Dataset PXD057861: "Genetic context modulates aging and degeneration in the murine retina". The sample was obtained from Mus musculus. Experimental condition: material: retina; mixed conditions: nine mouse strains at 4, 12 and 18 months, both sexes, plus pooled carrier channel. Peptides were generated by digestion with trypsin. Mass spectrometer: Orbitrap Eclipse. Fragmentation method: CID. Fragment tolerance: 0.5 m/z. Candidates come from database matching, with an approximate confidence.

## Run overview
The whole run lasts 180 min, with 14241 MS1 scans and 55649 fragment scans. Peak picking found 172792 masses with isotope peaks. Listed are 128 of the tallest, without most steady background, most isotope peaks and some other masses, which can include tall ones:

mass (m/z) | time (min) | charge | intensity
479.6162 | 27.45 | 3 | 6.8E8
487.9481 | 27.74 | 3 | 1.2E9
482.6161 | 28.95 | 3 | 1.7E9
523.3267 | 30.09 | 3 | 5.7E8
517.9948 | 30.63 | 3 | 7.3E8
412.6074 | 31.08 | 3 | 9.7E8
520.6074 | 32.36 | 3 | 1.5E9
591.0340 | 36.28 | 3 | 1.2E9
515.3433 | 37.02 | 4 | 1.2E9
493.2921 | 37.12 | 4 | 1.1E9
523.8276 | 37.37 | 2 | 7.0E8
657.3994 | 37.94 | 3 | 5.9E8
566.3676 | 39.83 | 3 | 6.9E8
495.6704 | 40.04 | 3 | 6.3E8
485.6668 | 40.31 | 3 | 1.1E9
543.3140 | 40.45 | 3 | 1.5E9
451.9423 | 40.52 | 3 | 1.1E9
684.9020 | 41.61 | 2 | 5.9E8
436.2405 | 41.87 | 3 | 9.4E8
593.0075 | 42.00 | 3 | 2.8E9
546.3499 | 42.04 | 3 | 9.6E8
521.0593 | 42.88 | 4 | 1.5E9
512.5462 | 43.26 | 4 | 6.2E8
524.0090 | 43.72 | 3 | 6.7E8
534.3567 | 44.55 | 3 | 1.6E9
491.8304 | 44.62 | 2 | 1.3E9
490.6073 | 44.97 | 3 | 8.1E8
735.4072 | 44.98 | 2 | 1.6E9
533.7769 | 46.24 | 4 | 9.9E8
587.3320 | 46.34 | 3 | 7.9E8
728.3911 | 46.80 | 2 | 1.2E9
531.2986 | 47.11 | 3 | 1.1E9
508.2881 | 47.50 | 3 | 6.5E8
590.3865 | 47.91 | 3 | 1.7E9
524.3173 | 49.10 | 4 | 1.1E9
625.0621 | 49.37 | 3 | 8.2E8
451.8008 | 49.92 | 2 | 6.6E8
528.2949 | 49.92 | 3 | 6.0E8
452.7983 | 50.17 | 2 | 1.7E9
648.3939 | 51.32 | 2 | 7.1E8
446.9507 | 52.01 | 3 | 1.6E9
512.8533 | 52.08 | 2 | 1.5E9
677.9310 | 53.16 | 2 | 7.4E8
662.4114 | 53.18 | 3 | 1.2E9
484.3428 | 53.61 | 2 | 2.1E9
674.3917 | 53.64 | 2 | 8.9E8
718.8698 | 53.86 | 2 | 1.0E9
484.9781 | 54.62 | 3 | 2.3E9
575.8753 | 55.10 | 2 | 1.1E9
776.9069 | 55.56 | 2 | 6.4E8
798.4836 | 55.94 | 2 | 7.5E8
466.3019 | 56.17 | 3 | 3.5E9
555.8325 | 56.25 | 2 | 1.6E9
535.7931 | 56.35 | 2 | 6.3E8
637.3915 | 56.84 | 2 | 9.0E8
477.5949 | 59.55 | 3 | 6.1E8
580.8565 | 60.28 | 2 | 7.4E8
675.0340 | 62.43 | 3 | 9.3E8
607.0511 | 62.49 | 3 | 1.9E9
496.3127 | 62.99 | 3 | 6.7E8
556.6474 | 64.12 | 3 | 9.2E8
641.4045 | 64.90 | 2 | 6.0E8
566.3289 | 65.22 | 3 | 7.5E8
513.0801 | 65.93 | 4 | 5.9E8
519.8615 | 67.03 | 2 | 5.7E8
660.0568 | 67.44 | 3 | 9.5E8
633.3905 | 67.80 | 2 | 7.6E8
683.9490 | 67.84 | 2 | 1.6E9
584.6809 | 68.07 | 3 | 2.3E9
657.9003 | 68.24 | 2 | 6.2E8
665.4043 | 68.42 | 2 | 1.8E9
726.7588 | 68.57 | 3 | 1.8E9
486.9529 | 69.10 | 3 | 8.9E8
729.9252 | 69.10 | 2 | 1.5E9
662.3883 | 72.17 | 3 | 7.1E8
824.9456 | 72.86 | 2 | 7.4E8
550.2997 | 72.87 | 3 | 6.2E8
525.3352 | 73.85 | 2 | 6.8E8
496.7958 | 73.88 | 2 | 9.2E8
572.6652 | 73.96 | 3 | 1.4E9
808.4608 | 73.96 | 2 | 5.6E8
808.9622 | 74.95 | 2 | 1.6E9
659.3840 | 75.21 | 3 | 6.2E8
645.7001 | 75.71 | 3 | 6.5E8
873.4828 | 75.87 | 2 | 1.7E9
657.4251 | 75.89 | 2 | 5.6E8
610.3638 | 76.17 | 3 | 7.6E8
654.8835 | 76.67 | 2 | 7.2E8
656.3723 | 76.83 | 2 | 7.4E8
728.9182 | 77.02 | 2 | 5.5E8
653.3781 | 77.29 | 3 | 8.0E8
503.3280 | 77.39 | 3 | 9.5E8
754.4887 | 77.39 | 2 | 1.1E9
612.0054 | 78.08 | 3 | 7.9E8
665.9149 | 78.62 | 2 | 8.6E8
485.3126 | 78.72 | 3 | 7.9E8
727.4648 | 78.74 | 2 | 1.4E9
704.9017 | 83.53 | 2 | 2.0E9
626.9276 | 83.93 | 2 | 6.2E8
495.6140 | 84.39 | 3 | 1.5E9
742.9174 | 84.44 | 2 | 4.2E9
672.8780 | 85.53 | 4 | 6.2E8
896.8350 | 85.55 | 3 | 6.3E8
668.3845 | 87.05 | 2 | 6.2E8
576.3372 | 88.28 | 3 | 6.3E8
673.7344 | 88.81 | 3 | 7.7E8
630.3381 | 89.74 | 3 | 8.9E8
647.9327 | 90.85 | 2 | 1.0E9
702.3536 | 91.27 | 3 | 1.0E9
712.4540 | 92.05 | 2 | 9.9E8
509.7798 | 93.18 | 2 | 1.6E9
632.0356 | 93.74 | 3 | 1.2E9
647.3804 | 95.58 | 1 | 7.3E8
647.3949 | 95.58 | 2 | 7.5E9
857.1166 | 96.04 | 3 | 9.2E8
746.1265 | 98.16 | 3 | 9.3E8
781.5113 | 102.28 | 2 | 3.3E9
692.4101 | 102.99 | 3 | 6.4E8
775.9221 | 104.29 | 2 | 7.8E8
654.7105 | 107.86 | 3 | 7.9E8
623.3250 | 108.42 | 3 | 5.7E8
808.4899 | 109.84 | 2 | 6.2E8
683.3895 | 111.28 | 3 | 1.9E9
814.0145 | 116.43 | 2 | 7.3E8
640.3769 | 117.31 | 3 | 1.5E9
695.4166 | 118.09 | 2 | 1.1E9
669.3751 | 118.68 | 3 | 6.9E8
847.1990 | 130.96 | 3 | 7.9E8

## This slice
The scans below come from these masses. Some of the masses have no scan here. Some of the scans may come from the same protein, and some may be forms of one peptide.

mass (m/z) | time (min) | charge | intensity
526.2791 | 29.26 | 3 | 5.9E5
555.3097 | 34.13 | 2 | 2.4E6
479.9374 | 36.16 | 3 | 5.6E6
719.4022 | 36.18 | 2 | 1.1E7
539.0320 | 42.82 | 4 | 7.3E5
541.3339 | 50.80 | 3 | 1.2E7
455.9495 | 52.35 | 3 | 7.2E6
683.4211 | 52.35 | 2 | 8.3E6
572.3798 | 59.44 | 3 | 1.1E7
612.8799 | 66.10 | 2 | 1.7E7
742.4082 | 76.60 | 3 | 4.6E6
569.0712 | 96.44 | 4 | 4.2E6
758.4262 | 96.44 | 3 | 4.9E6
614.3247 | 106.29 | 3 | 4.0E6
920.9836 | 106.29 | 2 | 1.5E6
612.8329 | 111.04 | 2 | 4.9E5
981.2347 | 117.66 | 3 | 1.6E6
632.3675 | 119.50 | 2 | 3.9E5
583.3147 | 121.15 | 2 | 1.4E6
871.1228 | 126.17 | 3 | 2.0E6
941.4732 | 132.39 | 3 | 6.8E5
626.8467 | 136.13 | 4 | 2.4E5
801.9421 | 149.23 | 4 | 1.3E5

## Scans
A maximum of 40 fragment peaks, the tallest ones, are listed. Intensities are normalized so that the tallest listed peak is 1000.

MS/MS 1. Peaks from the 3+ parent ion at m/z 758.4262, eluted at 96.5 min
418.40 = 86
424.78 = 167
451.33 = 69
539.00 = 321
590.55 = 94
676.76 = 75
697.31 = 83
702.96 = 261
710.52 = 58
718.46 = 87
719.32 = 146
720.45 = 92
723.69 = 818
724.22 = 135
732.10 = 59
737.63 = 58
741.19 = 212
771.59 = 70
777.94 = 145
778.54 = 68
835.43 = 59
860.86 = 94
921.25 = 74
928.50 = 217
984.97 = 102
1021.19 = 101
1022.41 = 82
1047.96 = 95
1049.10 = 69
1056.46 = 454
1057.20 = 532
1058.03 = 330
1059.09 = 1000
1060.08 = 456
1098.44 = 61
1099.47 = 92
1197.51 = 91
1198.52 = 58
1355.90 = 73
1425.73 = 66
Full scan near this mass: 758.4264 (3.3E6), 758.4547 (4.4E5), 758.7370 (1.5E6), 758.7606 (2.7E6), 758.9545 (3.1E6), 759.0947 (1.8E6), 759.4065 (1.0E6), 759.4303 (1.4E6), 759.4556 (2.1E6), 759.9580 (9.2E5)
Peptide call: [TMTpro]-IGEDYISDLDQLRK[TMTpro]
Match confidence: 99%
What each peak is: b1 = 418.40; y4^2 = 424.78; y1 = 451.33; y6^2 = 539.00; b4 = 719.32; y10^2 = 777.94; y11^2 = 835.43; y13^2 = 928.50; b8 = 1197.51; b8+i = 1198.52; b10 = 1425.73

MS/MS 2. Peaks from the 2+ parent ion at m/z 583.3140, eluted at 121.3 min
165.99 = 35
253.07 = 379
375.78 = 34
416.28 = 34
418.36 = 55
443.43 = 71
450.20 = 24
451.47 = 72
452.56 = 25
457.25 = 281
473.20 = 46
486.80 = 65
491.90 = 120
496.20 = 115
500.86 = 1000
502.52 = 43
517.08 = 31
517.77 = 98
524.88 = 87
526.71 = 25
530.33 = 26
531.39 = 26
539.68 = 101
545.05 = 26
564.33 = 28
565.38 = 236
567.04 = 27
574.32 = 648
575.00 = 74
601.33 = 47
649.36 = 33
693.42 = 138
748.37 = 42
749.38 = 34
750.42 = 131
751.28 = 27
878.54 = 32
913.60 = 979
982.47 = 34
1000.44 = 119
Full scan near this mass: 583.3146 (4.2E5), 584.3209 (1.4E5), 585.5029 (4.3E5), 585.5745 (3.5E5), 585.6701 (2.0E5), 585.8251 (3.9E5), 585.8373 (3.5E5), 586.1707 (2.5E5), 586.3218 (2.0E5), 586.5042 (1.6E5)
Peptide call: [TMTpro]-LFQGYSF
Match confidence: 50%
Not ruled out: [TMTpro]-IFQGYSF 50%
What each peak is, taking the likeliest candidate: y1 = 165.99; y2 = 253.07; y3 = 416.28; b1 = 418.36; y4 = 473.20; b2 = 565.38; parent-18^2 = 574.32; y5 = 601.33; b3 = 693.42; y6 = 748.37; b4 = 750.42; b4+i = 751.28; b5 = 913.60; b6-18 = 982.47; b6 = 1000.44

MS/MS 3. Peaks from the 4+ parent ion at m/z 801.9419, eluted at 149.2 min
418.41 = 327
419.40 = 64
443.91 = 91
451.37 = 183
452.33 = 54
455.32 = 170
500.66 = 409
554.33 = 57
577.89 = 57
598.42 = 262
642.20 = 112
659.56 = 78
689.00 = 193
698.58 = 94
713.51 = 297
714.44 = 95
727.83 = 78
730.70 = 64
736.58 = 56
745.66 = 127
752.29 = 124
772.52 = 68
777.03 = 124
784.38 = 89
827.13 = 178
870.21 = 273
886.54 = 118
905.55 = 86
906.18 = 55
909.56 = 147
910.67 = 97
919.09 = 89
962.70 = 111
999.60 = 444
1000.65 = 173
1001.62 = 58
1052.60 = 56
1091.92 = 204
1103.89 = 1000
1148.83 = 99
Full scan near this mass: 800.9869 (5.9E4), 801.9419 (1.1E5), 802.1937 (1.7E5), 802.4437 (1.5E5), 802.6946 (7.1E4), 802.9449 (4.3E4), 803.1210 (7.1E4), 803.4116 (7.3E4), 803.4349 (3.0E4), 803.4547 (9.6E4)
Peptide call: [TMTpro]-IPGSINIPLDEVGEALQMNPVDFK[TMTpro]
Match confidence: 99%
What each peak is: b1 = 418.41; b1+i = 419.40; b6^2 = 443.91; y1 = 451.37; y1+i = 452.33; y5^2 = 455.32; b7^2 = 500.66; b3-18 = 554.33; y7^2 = 577.89; y2 = 598.42; b4 = 659.56; y9^2 = 698.58; y3 = 713.51; y3+i = 714.44; b5 = 772.52; b12^2 = 777.03; y12^2 = 827.13; b14^2 = 870.21; b6 = 886.54; b15^2 = 905.55; y5 = 909.56; y5+i = 910.67; b7 = 999.60; b7+i = 1000.65; b18^2 = 1091.92; y17^2 = 1103.89; b19^2 = 1148.83

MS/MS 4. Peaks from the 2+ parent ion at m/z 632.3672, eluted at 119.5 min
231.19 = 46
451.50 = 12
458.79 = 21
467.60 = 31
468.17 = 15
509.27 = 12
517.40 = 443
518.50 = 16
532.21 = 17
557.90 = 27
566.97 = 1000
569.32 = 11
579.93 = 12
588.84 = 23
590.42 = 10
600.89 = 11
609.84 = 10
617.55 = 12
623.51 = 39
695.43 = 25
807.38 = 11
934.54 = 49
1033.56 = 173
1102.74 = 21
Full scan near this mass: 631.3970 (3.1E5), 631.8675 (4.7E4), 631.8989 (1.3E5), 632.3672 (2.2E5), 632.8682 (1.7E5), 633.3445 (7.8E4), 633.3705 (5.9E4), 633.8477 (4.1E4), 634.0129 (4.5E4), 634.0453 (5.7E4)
Peptide call: [TMTpro]-WVDTQVVL
Match confidence: 85%
Not ruled out: none of these 15%
What each peak is: y2 = 231.19; b2 = 590.42; parent-18^2 = 623.51; b5 = 934.54; b6 = 1033.56

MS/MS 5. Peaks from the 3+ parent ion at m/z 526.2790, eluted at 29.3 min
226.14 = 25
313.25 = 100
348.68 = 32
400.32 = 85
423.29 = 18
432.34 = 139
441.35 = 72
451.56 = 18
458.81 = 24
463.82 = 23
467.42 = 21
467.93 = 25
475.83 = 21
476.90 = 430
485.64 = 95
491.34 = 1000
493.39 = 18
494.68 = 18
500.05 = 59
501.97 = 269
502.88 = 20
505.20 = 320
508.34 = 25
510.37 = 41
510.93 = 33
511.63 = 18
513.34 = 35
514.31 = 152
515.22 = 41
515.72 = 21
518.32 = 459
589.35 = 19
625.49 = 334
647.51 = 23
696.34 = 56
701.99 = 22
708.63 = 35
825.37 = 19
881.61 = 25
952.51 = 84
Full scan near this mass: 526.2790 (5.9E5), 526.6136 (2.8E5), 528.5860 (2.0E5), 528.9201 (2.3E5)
Peptide call: [TMTpro]-ASTSTEAPQPQR
Match confidence: 90%
What each peak is: y5^2 = 313.25; y6^2 = 348.68; y3 = 400.32; b6-18^2 = 432.34; b6^2 = 441.35; y8^2 = 463.82; b7-18^2 = 467.93; b7^2 = 476.90; y4-18 = 510.37; y5 = 625.49; y6 = 696.34; b11^2 = 701.99; b6 = 881.61; b7 = 952.51

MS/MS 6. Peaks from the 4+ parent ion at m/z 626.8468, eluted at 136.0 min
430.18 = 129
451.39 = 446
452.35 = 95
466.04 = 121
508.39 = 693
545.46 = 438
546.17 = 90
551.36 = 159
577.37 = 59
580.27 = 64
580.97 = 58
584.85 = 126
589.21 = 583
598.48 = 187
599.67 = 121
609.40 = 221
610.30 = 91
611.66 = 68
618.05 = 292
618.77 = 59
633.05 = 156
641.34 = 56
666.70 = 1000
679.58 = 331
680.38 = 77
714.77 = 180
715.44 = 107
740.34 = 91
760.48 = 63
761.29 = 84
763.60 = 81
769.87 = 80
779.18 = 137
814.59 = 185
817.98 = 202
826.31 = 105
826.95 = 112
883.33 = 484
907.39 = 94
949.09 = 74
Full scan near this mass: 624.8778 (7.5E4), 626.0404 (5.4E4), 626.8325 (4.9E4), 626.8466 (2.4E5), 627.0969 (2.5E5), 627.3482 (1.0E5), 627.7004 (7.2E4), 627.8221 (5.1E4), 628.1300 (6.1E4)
Peptide call: [TMTpro]-HGFNVAQTMFTLLMTGK[TMTpro]
Match confidence: 99%
What each peak is: y1 = 451.39; y1+i = 452.35; b6^2 = 466.04; y2 = 508.39; b8^2 = 580.27; y3 = 609.40; y3+i = 610.30; y4 = 740.34; b4 = 760.48; b11^2 = 769.87; b13^2 = 883.33

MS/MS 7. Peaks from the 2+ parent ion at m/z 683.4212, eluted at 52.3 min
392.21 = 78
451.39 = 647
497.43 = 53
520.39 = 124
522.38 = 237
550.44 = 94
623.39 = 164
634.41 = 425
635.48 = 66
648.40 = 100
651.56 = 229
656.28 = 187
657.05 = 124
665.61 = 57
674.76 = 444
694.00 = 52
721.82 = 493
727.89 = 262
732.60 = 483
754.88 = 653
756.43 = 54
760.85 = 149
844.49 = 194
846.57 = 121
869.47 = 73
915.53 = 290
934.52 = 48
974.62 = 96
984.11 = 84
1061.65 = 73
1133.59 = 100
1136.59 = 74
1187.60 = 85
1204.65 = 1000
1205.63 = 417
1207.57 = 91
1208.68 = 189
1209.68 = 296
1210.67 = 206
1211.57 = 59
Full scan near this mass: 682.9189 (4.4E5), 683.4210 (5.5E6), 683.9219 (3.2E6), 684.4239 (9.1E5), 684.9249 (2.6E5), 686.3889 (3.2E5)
Peptide call: [TMTpro]-SQNPLAK[TMTpro]
Match confidence: 99%
What each peak is: b1 = 392.21; y1 = 451.39; b2 = 520.39; y2 = 522.38; b3 = 634.41; y3 = 635.48; parent-18^2 = 674.76; y4 = 732.60; b5 = 844.49; y5 = 846.57; b6 = 915.53; y6 = 974.62

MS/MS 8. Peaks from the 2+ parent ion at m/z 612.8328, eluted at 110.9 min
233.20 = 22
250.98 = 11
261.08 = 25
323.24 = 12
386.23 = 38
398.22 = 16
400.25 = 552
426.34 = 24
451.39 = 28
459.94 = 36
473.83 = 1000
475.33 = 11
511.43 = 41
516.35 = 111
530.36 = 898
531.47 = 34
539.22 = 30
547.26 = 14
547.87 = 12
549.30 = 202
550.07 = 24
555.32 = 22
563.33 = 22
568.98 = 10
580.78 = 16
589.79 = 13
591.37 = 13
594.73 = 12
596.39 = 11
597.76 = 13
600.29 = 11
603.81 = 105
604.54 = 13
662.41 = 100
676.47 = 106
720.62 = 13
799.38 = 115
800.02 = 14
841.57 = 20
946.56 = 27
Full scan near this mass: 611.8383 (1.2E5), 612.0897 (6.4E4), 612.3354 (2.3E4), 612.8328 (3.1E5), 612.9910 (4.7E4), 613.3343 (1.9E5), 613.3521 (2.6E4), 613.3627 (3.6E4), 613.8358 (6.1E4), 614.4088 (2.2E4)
Peptide call: [TMTpro]-EDLHFLF
Match confidence: 99%
What each peak is: b4^2 = 400.25; y3 = 426.34; b5^2 = 473.83; b6^2 = 530.36; b2 = 549.30; y4 = 563.33; parent-18^2 = 603.81; b3 = 662.41; y5 = 676.47; b4 = 799.38; b5 = 946.56

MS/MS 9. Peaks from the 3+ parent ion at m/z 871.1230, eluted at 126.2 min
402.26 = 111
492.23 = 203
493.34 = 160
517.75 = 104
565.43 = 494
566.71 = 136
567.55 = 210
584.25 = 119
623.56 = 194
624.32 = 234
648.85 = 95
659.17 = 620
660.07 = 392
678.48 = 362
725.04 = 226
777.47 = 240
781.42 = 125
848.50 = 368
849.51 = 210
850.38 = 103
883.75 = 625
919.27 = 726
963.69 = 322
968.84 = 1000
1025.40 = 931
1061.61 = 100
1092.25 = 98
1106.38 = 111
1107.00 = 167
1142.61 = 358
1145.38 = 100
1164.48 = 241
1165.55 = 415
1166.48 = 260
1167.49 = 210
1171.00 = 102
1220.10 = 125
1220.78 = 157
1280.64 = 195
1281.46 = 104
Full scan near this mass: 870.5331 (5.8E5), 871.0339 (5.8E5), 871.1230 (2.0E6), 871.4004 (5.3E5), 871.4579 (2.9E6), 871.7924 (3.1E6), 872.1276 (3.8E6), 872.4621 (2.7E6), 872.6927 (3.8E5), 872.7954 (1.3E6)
Peptide call: [TMTpro]-WVDTQVVLAMPYDTPVPGYR
Match confidence: 60%
Not ruled out: none of these 40%
What each peak is: y4 = 492.23; b8^2 = 623.56; y10 = 1164.48

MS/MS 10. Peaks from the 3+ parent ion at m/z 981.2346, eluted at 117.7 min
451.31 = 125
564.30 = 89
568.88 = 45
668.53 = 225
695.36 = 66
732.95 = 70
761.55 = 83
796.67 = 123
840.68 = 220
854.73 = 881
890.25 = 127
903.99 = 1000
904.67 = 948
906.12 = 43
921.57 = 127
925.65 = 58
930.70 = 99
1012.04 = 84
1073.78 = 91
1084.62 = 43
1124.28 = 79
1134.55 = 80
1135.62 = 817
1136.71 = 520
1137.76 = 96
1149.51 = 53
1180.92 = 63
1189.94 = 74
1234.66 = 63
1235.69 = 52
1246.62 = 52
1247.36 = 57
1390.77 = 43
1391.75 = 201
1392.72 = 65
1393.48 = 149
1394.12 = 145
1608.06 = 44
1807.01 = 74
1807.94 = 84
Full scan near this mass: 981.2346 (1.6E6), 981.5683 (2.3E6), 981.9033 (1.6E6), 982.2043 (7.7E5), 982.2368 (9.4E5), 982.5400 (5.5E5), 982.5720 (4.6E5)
Peptide call: [TMTpro]-EQIK[TMTpro]LDEGWVPLETMIK[TMTpro]
Match confidence: 99%
What each peak is: y1 = 451.31; y2 = 564.30; b6^2 = 668.53; y3 = 695.36; b7^2 = 732.95; b8^2 = 761.55; y4 = 796.67; b9^2 = 854.73; b10^2 = 903.99; y5 = 925.65; b13^2 = 1073.78; b14^2 = 1124.28; y14^2 = 1134.55; y7 = 1135.62; y7+i = 1136.71; b15^2 = 1189.94; y8 = 1234.66; y8+i = 1235.69; b10 = 1807.01; b10+i = 1807.94

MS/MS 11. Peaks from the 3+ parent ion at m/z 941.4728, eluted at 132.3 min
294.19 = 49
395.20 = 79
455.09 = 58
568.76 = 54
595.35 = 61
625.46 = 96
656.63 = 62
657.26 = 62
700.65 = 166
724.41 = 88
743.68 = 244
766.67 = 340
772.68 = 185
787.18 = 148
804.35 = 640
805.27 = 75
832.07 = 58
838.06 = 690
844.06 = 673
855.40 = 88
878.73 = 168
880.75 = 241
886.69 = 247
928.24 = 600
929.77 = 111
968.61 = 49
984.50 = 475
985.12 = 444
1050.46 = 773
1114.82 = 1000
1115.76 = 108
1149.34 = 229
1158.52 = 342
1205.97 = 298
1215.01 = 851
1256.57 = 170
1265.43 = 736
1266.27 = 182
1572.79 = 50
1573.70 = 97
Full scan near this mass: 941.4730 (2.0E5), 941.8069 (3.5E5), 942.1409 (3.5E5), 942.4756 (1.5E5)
Peptide call: [TMTpro]-DGK[TMTpro]PFDDQDEVLMESLTQF
Match confidence: 99%
What each peak is: y2 = 294.19; y3 = 395.20; b3^2 = 455.09; y5 = 595.35; y6 = 724.41; y7 = 855.40; b10^2 = 878.73; b11^2 = 928.24; y8 = 968.61; b12^2 = 984.50; b13^2 = 1050.46; b14^2 = 1114.82; b15-18^2 = 1149.34; b15^2 = 1158.52; b16-18^2 or b16-17^2 = 1205.97; b16^2 = 1215.01; b17-18^2 or b17-17^2 = 1256.57; b17^2 = 1265.43

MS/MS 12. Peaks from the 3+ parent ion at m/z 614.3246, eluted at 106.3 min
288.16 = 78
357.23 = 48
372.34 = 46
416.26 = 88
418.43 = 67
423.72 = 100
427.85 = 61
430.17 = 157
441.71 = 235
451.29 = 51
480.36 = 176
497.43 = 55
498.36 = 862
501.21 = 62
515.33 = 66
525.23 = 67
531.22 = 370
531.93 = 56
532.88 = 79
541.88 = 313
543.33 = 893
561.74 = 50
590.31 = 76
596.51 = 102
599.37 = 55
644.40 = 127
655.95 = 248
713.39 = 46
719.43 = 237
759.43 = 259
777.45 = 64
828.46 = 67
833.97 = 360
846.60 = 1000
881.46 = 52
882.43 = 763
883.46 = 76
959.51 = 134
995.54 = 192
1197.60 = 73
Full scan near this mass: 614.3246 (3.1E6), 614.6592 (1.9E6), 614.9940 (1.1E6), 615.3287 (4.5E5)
Against scan 1, the neutral mass is about 432.30 Da lighter. The peaks in common include that scan's b1, b4 and b8. Shifted by that mass, divided by the ion's charge: scan 1's y10^2 to 561.74 (y9^2 here).
Peptide call: [TMTpro]-IGEDYISDLDQLR
Match confidence: 99%
What each peak is: y2 = 288.16; y3 = 416.26; b1 = 418.43; y7^2 = 423.72; b5^2 = 441.71; y8^2 = 480.36; b6^2 = 498.36; y4 = 531.22; b7-18^2 = 532.88; b7^2 = 541.88; y9^2 = 561.74; b8-18^2 = 590.31; b8^2 = 599.37; y5 = 644.40; b9^2 = 655.95; b10^2 = 713.39; b4 = 719.43; y6 = 759.43; b11^2 = 777.45; y7-18 = 828.46; b12^2 = 833.97; y7 = 846.60; b5 = 882.43; b5+i = 883.46; y8 = 959.51; b6 = 995.54; b8 = 1197.60

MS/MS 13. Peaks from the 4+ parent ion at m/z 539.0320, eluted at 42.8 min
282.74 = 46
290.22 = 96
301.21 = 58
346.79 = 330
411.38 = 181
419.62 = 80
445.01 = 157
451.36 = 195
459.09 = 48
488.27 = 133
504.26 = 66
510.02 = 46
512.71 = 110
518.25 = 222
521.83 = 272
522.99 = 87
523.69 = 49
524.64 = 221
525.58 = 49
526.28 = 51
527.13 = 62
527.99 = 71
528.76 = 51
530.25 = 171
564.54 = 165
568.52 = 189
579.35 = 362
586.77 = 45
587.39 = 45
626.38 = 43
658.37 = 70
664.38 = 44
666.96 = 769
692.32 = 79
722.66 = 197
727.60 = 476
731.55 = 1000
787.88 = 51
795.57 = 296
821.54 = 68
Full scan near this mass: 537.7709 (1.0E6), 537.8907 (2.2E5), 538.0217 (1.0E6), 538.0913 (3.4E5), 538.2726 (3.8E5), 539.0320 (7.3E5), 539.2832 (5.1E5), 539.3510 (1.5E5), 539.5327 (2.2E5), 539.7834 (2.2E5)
Peptide call: [TMTpro]-NC[Carbamidomethyl]LEC[Carbamidomethyl]QQHSQLK[TMTpro]
Match confidence: 99%
What each peak is: y2^2 = 282.74; b2^2 = 290.22; y3^2 or b3^2 = 346.79; b4^2 = 411.38; y8^3 = 445.01; y1 = 451.36; y9^3 = 488.27; y2 = 564.54; b2 = 579.35; a3 = 664.38; y8^2 = 666.96; b9-18^2 or y9-18^2 = 722.66; y9^2 or b9^2 = 731.55; y10^2 = 787.88; b10^2 = 795.57; b4 = 821.54

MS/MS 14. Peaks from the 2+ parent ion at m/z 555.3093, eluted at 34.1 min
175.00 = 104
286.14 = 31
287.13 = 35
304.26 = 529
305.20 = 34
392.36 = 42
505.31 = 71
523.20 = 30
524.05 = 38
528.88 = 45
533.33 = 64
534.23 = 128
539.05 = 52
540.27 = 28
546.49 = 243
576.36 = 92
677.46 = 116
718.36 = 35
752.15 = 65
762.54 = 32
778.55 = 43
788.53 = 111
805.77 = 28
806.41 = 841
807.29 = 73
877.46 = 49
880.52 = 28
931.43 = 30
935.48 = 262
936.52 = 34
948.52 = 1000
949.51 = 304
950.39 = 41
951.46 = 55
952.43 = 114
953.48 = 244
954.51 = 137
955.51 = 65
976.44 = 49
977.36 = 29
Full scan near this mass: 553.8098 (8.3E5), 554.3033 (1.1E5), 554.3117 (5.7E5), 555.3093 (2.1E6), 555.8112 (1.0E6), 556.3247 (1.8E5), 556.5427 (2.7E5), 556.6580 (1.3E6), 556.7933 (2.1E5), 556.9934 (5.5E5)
Peptide call: [TMTpro]-SLATEER
Match confidence: 99%
What each peak is: y1 = 175.00; y2-18 = 286.14; y2-17 = 287.13; y2 = 304.26; b1 = 392.36; b2 = 505.31; y4 = 534.23; parent-18^2 = 546.49; b3 = 576.36; b4 = 677.46; y6 = 718.36; b5-18 = 788.53; b5 = 806.41; b5+i = 807.29; b6 = 935.48; b6+i = 936.52

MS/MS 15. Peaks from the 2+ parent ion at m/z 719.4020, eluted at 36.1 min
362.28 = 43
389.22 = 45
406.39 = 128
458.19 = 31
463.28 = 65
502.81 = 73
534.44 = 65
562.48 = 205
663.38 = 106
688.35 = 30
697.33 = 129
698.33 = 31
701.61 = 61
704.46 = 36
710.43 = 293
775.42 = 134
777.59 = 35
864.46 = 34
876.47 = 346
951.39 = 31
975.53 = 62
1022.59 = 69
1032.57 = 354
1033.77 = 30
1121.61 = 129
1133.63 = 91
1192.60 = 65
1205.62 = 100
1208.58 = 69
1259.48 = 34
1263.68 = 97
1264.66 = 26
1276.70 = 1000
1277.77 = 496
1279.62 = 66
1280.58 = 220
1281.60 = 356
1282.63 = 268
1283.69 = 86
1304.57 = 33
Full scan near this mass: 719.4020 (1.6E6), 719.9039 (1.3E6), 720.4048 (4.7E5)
Peptide call: [TMTpro]-TGVTGGSSAVAAR
Match confidence: 99%
What each peak is: b1 = 406.39; b2 = 463.28; a3 = 534.44; b3 = 562.48; b4 = 663.38; parent-18^2 = 710.43; y9 = 775.42; b6 = 777.59; b7 = 864.46; y10 = 876.47; b8 = 951.39; y11 = 975.53; b9 = 1022.59; y12 = 1032.57; y12+i = 1033.77; b10 = 1121.61; b11 = 1192.60; b12 = 1263.68; b12+i = 1264.66

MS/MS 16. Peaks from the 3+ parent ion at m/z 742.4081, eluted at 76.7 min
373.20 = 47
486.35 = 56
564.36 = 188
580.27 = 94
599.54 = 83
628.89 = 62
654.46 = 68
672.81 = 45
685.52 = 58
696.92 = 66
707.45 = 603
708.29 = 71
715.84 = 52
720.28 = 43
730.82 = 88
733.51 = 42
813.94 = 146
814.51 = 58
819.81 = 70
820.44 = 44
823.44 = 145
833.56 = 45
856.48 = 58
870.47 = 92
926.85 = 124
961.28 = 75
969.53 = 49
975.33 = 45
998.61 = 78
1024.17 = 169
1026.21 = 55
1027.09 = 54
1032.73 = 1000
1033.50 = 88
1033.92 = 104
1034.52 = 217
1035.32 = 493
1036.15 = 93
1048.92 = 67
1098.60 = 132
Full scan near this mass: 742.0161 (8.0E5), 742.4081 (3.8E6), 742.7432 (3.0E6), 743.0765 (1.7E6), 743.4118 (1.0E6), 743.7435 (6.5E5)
Peptide call: [TMTpro]-C[Carbamidomethyl]DK[TMTpro]DEIQEILPTR
Match confidence: 99%
What each peak is: y3 = 373.20; y4 = 486.35; b4^2 = 564.36; b2 = 580.27; y5 = 599.54; b5^2 = 628.89; b6^2 = 685.52; b8^2 = 813.94; y11^2 = 823.44; y7 = 856.48; b9^2 = 870.47; b10^2 = 926.85; y8 = 969.53; b12^2 = 1026.21; y9 = 1098.60

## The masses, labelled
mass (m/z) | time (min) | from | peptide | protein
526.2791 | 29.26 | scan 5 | [TMTpro]-ASTSTEAPQPQR | Lrba
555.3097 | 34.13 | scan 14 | [TMTpro]-SLATEER | Rgs9bp (or a close relative)
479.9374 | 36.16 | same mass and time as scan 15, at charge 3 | [TMTpro]-TGVTGGSSAVAAR | Rgs9bp
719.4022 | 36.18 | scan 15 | [TMTpro]-TGVTGGSSAVAAR | Rgs9bp
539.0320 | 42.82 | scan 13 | [TMTpro]-NC[Carbamidomethyl]LEC[Carbamidomethyl]QQHSQLK[TMTpro] | Lrba
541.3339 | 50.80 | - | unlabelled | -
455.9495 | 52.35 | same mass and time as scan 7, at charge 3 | [TMTpro]-SQNPLAK[TMTpro] | Pde6b (or a close relative)
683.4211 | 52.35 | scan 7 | [TMTpro]-SQNPLAK[TMTpro] | Pde6b (or a close relative)
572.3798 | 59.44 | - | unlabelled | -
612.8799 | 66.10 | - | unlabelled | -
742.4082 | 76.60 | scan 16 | [TMTpro]-C[Carbamidomethyl]DK[TMTpro]DEIQEILPTR | Pde6b
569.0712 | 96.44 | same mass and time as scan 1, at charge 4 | [TMTpro]-IGEDYISDLDQLRK[TMTpro] | Pygm
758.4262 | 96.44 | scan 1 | [TMTpro]-IGEDYISDLDQLRK[TMTpro] | Pygm
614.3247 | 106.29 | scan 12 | [TMTpro]-IGEDYISDLDQLR | Pygm
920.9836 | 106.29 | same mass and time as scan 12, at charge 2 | [TMTpro]-IGEDYISDLDQLR | Pygm
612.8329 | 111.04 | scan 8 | [TMTpro]-EDLHFLF | Ssb
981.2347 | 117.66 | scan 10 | [TMTpro]-EQIK[TMTpro]LDEGWVPLETMIK[TMTpro] | Ssb
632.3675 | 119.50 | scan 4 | [TMTpro]-WVDTQVVL | Pygm (or a close relative)
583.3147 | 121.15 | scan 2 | [TMTpro]-LFQGYSF (I or L uncertain) | Rps6ka5 (or a close relative)
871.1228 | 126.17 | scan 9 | [TMTpro]-WVDTQVVLAMPYDTPVPGYR (uncertain) | Pygm, if the peptide is right
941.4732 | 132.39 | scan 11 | [TMTpro]-DGK[TMTpro]PFDDQDEVLMESLTQF | Pde6b
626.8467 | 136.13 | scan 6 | [TMTpro]-HGFNVAQTMFTLLMTGK[TMTpro] | Pde6b
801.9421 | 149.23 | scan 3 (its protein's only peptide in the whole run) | [TMTpro]-IPGSINIPLDEVGEALQMNPVDFK[TMTpro] | Tstd3 (rests on one peptide)

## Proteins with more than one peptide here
- Scans 1, 4 and 12: 3 peptides of Glycogen phosphorylase, muscle form (Pygm, Q9WUB3). These scans cover residues 216-223 and 508-521 of its 842 residues. 1 of the peptides could also come from a close relative. Scan 9 may belong here too.
- Scans 5 and 13: 2 peptides of Lipopolysaccharide-responsive and beige-like anchor protein (Lrba, Q9ESE1). These scans cover residues 1257-1268 and 1451-1462 of its 2856 residues.
- Scans 6, 7, 11 and 16: 4 peptides of Rod cGMP-specific 3',5'-cyclic phosphodiesterase subunit beta (Pde6b, P23440). These scans cover residues 406-424, 458-470, 561-577 and 612-618 of its 856 residues. 1 of the peptides could also come from a close relative.
- Scans 8 and 10: 2 peptides of Lupus La protein homolog (Ssb, P32067). These scans cover residues 38-54 and 246-252 of its 415 residues.
- Scans 14 and 15: 2 peptides of Regulator of G-protein signaling 9-binding protein (Rgs9bp, Q148R9). These scans cover residues 66-72 and 115-127 of its 237 residues. 1 of the peptides could also come from a close relative.